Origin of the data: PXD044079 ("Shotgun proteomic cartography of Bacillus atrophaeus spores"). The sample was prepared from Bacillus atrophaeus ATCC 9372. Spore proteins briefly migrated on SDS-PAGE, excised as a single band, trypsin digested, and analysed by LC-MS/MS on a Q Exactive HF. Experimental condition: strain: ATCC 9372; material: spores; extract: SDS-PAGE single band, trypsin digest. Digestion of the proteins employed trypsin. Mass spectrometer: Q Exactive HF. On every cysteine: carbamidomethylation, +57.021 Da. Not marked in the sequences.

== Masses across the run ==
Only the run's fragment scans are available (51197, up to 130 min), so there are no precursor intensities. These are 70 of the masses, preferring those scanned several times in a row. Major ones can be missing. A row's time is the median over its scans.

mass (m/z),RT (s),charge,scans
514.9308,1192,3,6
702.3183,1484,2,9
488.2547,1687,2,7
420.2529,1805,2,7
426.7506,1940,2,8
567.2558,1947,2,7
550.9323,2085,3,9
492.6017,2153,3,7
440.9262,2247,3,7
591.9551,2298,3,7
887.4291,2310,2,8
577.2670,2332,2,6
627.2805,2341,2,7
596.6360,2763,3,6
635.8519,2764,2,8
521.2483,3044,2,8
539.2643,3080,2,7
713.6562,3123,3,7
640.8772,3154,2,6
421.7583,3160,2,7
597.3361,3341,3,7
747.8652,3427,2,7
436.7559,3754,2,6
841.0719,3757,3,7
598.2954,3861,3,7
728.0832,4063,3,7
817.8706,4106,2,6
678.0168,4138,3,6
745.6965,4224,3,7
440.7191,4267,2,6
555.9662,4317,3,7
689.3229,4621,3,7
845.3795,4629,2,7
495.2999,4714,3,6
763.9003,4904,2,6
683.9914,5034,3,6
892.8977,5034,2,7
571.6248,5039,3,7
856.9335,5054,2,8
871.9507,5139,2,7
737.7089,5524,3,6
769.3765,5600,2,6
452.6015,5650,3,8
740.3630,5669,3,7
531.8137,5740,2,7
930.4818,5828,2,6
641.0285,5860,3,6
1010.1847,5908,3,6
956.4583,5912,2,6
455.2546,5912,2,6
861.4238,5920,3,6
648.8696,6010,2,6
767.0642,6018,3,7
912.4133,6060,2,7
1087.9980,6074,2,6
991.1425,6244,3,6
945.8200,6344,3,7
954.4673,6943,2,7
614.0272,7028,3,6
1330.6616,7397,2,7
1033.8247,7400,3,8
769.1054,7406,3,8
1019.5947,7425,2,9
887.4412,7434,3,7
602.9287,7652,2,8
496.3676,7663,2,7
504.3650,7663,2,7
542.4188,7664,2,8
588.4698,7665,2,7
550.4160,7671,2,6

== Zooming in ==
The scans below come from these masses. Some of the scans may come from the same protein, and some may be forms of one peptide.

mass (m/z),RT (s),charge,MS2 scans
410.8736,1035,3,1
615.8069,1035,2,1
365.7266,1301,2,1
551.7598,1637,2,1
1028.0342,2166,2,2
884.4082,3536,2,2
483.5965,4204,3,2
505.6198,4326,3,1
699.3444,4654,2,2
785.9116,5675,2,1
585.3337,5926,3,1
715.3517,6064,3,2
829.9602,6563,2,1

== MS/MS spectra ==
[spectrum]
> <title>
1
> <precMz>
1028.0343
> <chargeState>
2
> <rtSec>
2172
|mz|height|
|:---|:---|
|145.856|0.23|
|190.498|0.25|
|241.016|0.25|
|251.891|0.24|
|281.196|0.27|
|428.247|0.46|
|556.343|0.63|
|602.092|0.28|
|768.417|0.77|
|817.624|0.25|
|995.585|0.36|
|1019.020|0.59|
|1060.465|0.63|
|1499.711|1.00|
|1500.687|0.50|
Assignment: GKLEKPDVKPEDVETGEGK [60%]
Assignments:
- y10, 1060.47
- y14, 1499.71
- b4, 428.25
- b5, 556.34
- b7, 768.42
- b9, 995.59
- b3-H2O, 281.20
- prec-H2O++, 1019.02

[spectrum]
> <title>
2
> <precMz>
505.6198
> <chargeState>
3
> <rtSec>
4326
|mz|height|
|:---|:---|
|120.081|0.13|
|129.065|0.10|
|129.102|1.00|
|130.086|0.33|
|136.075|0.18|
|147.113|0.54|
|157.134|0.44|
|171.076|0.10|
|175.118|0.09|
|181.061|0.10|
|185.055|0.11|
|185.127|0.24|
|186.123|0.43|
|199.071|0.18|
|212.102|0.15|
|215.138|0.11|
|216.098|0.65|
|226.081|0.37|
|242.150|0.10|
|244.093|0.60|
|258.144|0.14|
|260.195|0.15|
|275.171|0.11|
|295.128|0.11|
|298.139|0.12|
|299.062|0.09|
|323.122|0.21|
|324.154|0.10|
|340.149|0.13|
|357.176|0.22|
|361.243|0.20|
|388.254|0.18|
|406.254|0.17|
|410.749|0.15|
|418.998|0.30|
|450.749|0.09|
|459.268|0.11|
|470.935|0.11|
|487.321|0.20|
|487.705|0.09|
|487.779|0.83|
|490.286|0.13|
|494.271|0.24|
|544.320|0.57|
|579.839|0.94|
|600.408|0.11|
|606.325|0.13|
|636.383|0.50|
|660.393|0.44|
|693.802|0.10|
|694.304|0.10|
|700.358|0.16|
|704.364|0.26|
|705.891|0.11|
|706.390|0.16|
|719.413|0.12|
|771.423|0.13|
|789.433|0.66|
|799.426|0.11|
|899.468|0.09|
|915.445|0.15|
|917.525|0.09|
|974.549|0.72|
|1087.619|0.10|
Assignment: NELAIGKEGLETLK [99%]
Assignments:
- y1, 147.11
- y2, 260.20
- y3, 361.24
- y4, 490.29
- y6, 660.39
- y7, 789.43
- y8, 917.53
- y8++, 459.27
- y9, 974.55
- y9++, 487.78
- y10++, 544.32
- y11++, 579.84
- y12++, 636.38
- b2, 244.09
- b3, 357.18
- y1-H2O, 129.10
- y1-NH3, 130.09
- y7-H2O, 771.42
- b2-H2O, 226.08
- b3-NH3, 340.15
- a2, 216.10
- internal LA-CO, 157.13
- internal LA, 185.13
- internal GK, 186.12
- internal TL, 215.14
- internal AIG, 242.15
- internal KE, 258.14
Probably mixed in: KTANIGDVIVCTVK, 3+, precursor 506.62. Ions: y5 606.33, b7 700.36, y6 719.41, b8 799.43

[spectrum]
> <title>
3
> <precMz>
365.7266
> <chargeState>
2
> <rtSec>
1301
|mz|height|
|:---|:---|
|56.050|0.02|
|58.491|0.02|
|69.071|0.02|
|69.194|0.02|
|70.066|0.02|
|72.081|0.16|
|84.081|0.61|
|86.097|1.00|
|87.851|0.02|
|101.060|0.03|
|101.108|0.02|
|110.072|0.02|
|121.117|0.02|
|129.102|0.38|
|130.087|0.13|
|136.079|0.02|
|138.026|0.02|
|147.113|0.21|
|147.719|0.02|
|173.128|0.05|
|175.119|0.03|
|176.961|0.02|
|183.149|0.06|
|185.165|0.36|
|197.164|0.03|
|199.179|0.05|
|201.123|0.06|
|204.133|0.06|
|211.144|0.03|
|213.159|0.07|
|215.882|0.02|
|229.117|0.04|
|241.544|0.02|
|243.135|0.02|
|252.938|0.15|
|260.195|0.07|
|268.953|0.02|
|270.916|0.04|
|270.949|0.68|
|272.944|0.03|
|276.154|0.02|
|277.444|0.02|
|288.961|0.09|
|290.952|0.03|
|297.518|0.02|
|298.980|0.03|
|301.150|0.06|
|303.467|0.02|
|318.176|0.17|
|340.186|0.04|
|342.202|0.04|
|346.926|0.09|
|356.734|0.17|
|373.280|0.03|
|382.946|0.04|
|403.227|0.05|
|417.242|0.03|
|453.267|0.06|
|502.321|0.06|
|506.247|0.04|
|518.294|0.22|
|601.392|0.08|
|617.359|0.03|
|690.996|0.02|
Assignment: IVTVNGK [99%]
Assignments:
- y1, 147.11
- y2, 204.13
- y3, 318.18
- y4, 417.24
- y5, 518.29
- y6, 617.36
- b2, 213.16
- y1-H2O, 129.10
- y1-NH3, 130.09
- y3-NH3, 301.15
- a2, 185.17
- internal VT-CO, 173.13
- internal VT, 201.12
- imm V, 72.08
- imm K-NH3, 84.08
- imm L/I, 86.10
- imm K, 101.11

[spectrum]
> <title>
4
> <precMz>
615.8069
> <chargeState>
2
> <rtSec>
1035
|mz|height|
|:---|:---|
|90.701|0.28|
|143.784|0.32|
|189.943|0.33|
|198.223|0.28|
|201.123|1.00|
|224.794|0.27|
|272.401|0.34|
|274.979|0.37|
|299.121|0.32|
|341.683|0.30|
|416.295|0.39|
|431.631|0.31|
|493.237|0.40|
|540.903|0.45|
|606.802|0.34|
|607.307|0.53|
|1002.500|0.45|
Assignment: EVGNDNADIRK [60%]
Assignments:
- y3, 416.30
- y9, 1002.50
- y9-NH3++, 493.24
- a2, 201.12
- prec-H2O++, 606.80

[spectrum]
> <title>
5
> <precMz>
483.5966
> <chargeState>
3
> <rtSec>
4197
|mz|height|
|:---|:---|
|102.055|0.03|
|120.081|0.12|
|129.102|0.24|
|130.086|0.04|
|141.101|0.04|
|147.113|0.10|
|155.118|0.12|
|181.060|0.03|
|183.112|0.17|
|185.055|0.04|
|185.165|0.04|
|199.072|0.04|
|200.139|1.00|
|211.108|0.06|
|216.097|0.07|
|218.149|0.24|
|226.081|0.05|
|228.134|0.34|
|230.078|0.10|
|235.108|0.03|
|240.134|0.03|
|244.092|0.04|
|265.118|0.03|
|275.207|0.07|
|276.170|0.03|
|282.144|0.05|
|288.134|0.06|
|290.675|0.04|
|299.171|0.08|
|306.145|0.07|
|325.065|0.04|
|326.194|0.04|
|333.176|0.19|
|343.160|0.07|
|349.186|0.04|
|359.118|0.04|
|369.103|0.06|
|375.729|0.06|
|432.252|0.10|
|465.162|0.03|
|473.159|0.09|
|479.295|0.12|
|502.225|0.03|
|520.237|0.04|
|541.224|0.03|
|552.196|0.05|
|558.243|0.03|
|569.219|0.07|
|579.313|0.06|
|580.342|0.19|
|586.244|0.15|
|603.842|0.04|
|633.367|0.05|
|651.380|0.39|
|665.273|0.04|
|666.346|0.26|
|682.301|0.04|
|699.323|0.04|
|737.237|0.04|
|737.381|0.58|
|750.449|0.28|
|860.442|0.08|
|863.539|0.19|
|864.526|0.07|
Assignment: NEDNILVATGFKK [99%]
Assignments:
- y1, 147.11
- y2, 275.21
- y4, 479.30
- y5, 580.34
- y5++, 290.68
- y6, 651.38
- y6++, 326.19
- y7, 750.45
- y7++, 375.73
- y8, 863.54
- b2, 244.09
- b3, 359.12
- b4, 473.16
- b5, 586.24
- b6, 699.32
- y1-H2O, 129.10
- y1-NH3, 130.09
- y6-H2O, 633.37
- b2-H2O, 226.08
- b5-NH3, 569.22
- b6-NH3, 682.30
- a2, 216.10
- internal TGF-H2O, 288.13
- internal TGF, 306.15
- internal DNI, 343.16
- imm E, 102.06
- imm F, 120.08

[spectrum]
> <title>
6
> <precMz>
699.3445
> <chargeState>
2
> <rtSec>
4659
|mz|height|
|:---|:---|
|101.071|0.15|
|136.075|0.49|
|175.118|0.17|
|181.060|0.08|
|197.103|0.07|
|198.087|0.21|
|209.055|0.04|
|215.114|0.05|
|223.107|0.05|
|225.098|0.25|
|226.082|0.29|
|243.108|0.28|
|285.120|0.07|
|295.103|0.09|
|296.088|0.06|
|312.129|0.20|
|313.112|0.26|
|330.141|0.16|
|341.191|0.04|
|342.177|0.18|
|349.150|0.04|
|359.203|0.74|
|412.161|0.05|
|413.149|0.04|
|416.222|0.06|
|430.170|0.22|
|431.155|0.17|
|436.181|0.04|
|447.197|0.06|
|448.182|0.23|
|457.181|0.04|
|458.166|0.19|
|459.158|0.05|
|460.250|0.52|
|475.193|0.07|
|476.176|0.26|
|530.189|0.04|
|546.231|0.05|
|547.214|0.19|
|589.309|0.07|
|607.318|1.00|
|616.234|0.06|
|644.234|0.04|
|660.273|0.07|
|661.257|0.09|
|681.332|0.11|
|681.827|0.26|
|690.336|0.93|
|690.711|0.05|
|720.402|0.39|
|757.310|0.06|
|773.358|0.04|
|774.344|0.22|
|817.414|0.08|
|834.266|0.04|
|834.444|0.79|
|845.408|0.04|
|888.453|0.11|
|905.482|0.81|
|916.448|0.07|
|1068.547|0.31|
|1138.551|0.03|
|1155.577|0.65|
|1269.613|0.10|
Assignment: QNSYANIFTPSR [99%]
Assignments:
- y1, 175.12
- y3, 359.20
- y4, 460.25
- y5, 607.32
- y6, 720.40
- y7, 834.44
- y8, 905.48
- y9, 1068.55
- y10, 1155.58
- y11, 1269.61
- b2, 243.11
- b3, 330.14
- y3-H2O, 341.19
- y3-NH3, 342.18
- y5-H2O, 589.31
- y7-NH3, 817.41
- y8-NH3, 888.45
- y10-NH3, 1138.55
- b2-H2O, 225.10
- b2-NH3, 226.08
- b3-H2O, 312.13
- b3-NH3, 313.11
- b4-H2O, 475.19
- b4-NH3, 476.18
- b5-H2O, 546.23
- b5-NH3, 547.21
- b6-H2O, 660.27
- b6-NH3, 661.26
- b7-H2O, 773.36
- b7-NH3, 774.34
- a1, 101.07
- a2, 215.11
- prec-H2O++, 690.34
- internal YAN, 349.15
- internal NSYA, 436.18
- imm Y, 136.08

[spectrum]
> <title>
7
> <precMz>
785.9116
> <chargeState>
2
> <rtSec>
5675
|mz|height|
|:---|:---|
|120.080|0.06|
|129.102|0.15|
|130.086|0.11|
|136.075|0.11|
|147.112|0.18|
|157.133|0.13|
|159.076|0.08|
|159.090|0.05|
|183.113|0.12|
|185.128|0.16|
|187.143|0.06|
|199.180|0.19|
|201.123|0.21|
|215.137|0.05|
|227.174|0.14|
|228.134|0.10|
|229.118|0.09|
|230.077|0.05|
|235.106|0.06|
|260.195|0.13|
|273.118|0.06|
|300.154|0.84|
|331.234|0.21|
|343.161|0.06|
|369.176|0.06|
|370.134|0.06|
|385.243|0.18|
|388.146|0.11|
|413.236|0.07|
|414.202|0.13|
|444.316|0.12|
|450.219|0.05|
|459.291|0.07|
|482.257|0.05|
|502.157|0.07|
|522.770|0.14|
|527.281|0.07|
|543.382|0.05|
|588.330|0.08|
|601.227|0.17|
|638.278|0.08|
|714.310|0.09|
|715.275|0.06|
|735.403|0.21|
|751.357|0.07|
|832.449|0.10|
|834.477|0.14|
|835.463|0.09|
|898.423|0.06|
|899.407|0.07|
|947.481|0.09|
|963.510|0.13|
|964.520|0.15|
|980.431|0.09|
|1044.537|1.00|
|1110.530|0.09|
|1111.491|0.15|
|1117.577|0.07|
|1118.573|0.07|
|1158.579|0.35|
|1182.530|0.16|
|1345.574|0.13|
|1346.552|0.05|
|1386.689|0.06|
Assignment: IADINPDCEVIALK [99%]
Assignments:
- y1, 147.11
- y2, 260.20
- y3, 331.23
- y4, 444.32
- y5, 543.38
- y7, 832.45
- y8, 947.48
- y9, 1044.54
- y9++, 522.77
- y10, 1158.58
- y12, 1386.69
- b2, 185.13
- b3, 300.15
- b4, 413.24
- b5, 527.28
- y1-H2O, 129.10
- y1-NH3, 130.09
- a2, 157.13
- a4, 385.24
- internal DI-CO, 201.12
- internal IN, 228.13
- internal DI, 229.12
- internal DIN, 343.16
- internal PDCE, 502.16
- internal PDCEV, 601.23
- internal PDCEVI, 714.31
Probably mixed in: TGNDAM(+15.99)EVFEQALK, 2+, precursor 784.87. Ions: b2 159.08, b3 273.12, b4 388.15, y4 459.29, y5 588.33, y6 735.40, y8 963.51

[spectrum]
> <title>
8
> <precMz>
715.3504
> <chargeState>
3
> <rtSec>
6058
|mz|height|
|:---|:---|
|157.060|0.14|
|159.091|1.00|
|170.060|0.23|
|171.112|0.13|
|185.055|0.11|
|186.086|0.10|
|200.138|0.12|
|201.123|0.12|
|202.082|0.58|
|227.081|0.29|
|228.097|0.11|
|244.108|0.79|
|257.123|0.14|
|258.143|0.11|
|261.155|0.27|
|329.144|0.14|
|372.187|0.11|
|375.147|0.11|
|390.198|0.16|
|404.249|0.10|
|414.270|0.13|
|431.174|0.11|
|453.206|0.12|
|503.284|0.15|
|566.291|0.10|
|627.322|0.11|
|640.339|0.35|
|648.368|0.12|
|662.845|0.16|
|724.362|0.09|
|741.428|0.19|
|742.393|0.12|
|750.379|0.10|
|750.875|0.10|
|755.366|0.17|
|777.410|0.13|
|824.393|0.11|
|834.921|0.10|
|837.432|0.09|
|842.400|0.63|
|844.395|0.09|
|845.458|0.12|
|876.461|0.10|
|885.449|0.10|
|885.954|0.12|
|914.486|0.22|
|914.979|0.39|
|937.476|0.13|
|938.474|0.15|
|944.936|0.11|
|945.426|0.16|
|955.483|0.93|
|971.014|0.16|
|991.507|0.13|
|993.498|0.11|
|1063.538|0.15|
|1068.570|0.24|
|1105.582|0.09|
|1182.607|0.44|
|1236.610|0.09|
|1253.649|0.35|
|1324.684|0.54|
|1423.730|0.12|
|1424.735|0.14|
Assignment: WGMTSSAVAANILSDHIENK [99%]
Assignments:
- y2, 261.16
- y3, 390.20
- y4, 503.28
- y5, 640.34
- y6, 755.37
- y7, 842.40
- y8, 955.48
- y9, 1068.57
- y10, 1182.61
- y11, 1253.65
- y11++, 627.32
- y12, 1324.68
- y12++, 662.85
- y17++, 885.45
- b2, 244.11
- b3, 375.15
- y3-H2O, 372.19
- y7-H2O, 824.39
- y8-H2O, 937.48
- y11-NH3, 1236.61
- internal AV, 171.11
- internal AN, 186.09
- internal LS, 201.12
- internal AAN, 257.12
- internal SAV, 258.14
- internal LSDH, 453.21
- imm W, 159.09
- y17++ isotope, 885.95
- y8-H2O isotope, 938.47

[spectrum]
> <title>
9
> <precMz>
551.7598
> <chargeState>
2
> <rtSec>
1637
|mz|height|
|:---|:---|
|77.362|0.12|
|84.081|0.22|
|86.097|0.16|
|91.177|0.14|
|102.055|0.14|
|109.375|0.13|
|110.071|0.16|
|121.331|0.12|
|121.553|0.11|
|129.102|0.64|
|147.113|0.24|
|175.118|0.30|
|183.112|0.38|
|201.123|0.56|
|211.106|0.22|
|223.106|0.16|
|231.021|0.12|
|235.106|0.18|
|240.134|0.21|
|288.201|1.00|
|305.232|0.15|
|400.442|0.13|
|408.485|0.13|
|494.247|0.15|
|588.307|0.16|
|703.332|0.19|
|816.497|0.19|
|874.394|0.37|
Assignment: EVGNDNADIR [99%]
Assignments:
- y1, 175.12
- y2, 288.20
- y5, 588.31
- y6, 703.33
- y8, 874.39
- b2-H2O, 211.11
- a1, 102.06
- a2, 201.12
- imm L/I, 86.10

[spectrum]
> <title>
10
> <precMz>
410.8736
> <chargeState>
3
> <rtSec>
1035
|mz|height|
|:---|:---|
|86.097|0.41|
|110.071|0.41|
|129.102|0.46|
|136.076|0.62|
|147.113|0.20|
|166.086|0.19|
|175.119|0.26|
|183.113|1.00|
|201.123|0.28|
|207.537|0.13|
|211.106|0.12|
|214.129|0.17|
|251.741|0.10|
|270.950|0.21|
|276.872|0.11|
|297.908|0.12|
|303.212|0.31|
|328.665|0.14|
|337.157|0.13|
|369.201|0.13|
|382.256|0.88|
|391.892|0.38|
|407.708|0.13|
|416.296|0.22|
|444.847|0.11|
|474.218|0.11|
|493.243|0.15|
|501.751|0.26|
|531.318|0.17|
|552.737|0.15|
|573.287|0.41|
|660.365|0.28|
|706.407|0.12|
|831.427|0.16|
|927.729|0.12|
Against scan 9, this peptide measures about 128.09 Da heavier. Moved by the same mass: scan 9's y1 to 303.21 (y2 here), y2 to 416.30 (y3 here), y6 to 831.43 (y7 here).
Assignment: EVGNDNADIRK [99%]
Assignments:
- y1, 147.11
- y2, 303.21
- y3, 416.30
- y4, 531.32
- y7, 831.43
- y9++, 501.75
- y1-H2O, 129.10
- y7-NH3++, 407.71
- y9-NH3++, 493.24
- b2-H2O, 211.11
- a2, 201.12
- imm L/I, 86.10
Probably mixed in: HAQHVTEAALR, 3+, precursor 411.55. Ions: y1 175.12, b3 337.16, b4 474.22, b5 573.29, y6 660.37

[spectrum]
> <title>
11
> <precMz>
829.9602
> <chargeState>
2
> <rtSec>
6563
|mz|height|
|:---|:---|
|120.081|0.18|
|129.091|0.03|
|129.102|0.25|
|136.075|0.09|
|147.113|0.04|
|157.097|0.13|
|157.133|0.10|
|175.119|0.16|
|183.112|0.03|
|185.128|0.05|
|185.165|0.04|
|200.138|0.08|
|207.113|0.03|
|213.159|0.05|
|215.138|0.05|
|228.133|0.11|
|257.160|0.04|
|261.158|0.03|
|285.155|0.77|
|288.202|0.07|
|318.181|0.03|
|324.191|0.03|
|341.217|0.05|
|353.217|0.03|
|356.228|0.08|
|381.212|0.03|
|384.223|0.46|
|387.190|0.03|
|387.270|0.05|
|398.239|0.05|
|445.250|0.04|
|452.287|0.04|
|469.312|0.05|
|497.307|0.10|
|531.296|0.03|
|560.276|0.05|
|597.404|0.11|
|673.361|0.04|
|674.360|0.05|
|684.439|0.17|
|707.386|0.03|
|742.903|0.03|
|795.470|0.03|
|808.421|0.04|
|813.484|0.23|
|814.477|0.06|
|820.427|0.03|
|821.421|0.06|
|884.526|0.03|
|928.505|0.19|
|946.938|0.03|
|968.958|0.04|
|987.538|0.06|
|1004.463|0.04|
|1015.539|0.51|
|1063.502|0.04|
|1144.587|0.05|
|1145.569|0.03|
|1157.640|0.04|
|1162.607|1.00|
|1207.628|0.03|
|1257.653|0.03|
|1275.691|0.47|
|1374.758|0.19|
Assignment: GVQVIFSDESPIVIR [99%]
Assignments:
- y1, 175.12
- y2, 288.20
- y3, 387.27
- y5, 597.40
- y6, 684.44
- y7, 813.48
- y8, 928.51
- y9, 1015.54
- y10, 1162.61
- y11, 1275.69
- y12, 1374.76
- b2, 157.10
- b3, 285.16
- b4, 384.22
- b5, 497.31
- y7-H2O, 795.47
- y7-H2O++, 398.24
- y10-H2O, 1144.59
- y13-H2O++, 742.90
- a2, 129.10
- a3, 257.16
- a4, 356.23
- a5, 469.31
- internal VI-CO, 185.17
- internal VQ-CO, 200.14
- internal VI, 213.16
- internal VQ, 228.13
- internal IF, 261.16
- internal QVI, 341.22
- imm F, 120.08
Probably mixed in: ALSDIAGKESDVSFDQFLDQAAR, 3+, precursor 828.41. Ions: b2 185.13, y4 445.25, y5 560.28, y6 673.36, y7 820.43

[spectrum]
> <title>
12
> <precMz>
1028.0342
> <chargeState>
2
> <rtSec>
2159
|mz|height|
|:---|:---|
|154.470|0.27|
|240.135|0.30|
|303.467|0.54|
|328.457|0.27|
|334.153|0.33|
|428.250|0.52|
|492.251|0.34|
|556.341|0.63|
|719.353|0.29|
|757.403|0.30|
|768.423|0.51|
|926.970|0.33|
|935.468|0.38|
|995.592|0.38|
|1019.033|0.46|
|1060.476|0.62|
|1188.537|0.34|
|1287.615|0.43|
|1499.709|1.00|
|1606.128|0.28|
Assignment: GKLEKPDVKPEDVETGEGK [90%]
Assignments:
- y7, 719.35
- y10, 1060.48
- y14, 1499.71
- y17++, 935.47
- b4, 428.25
- b5, 556.34
- b7, 768.42
- b9, 995.59
- y17-NH3++, 926.97
- prec-H2O++, 1019.03

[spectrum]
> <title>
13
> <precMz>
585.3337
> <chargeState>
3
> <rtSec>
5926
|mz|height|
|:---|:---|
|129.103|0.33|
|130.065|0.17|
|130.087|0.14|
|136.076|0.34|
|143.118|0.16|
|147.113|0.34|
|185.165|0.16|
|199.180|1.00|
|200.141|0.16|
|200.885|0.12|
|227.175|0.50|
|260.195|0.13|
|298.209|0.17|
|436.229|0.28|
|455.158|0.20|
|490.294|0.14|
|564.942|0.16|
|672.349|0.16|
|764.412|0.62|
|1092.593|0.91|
Assignment: LLAIGGHPAATLSEYLK [90%]
Assignments:
- y1, 147.11
- y2, 260.20
- y10, 1092.59
- y13++, 672.35
- y15++, 764.41
- b2, 227.18
- b3, 298.21
- y1-H2O, 129.10
- y1-NH3, 130.09
- a2, 199.18
- imm Y, 136.08

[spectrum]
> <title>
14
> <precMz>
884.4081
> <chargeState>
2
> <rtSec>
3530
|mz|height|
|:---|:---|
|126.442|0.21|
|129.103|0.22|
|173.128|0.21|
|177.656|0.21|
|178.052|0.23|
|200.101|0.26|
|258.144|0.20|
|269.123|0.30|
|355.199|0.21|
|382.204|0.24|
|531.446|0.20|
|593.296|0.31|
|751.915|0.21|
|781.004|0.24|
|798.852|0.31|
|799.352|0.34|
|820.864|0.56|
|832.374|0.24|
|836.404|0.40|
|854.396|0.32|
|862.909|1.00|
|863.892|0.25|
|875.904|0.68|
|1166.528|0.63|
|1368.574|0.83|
Assignment: QASISDGGSETAASEMVK [90%]
Assignments:
- y5, 593.30
- y8, 836.40
- y12, 1166.53
- y14, 1368.57
- b2, 200.10
- y1-H2O, 129.10
- b3-H2O, 269.12
- b4-H2O, 382.20
- prec-NH3++, 875.90

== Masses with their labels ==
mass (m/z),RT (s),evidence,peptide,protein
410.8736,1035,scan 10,EVGNDNADIRK,THIF-type NAD/FAD binding fold domain-containing protein (A0ABN3ZBT4)
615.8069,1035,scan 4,EVGNDNADIRK (uncertain),"THIF-type NAD/FAD binding fold domain-containing protein (A0ABN3ZBT4), if the peptide is right"
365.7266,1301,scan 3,IVTVNGK,Rieske [2Fe-2S] oxygenase (A0ABM5LUR7)
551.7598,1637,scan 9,EVGNDNADIR,THIF-type NAD/FAD binding fold domain-containing protein (A0ABN3ZBT4)
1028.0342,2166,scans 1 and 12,GKLEKPDVKPEDVETGEGK,Rieske [2Fe-2S] oxygenase (A0ABM5LUR7)
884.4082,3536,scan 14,QASISDGGSETAASEMVK,Metalloregulation DNA-binding stress protein (A0ABN3ZFH4)
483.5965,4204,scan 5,NEDNILVATGFKK,Rieske [2Fe-2S] oxygenase (A0ABM5LUR7)
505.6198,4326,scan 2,NELAIGKEGLETLK,THIF-type NAD/FAD binding fold domain-containing protein (A0ABN3ZBT4)
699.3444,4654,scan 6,QNSYANIFTPSR,Rieske [2Fe-2S] oxygenase (A0ABM5LUR7)
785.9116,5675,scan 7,IADINPDCEVIALK,THIF-type NAD/FAD binding fold domain-containing protein (A0ABN3ZBT4)
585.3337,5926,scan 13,LLAIGGHPAATLSEYLK,Metalloregulation DNA-binding stress protein (A0ABN3ZFH4)
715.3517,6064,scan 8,WGMTSSAVAANILSDHIENK,Rieske [2Fe-2S] oxygenase (A0ABM5LUR7)
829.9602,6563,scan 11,GVQVIFSDESPIVIR,THIF-type NAD/FAD binding fold domain-containing protein (A0ABN3ZBT4)

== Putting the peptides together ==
- Scans 2, 7, 9, 10 and 11: 5 peptides of THIF-type NAD/FAD binding fold domain-containing protein (BATR1942_11495, A0ABN3ZBT4). These scans cover residues 8-21, 85-98, 185-199 and 205-215 of its 254 residues. Scan 4 may belong here too.
- Scans 3, 5, 6, 8 and 12: 5 peptides of Rieske [2Fe-2S] oxygenase (BATR1942_02845, A0ABM5LUR7). These scans cover residues 352-396 and 420-445 of its 510 residues. Scan 1 may belong here too.
- Scans 13 and 14: 2 peptides of Metalloregulation DNA-binding stress protein (BATR1942_14405, A0ABN3ZFH4). These scans cover residues 67-101 of its 152 residues.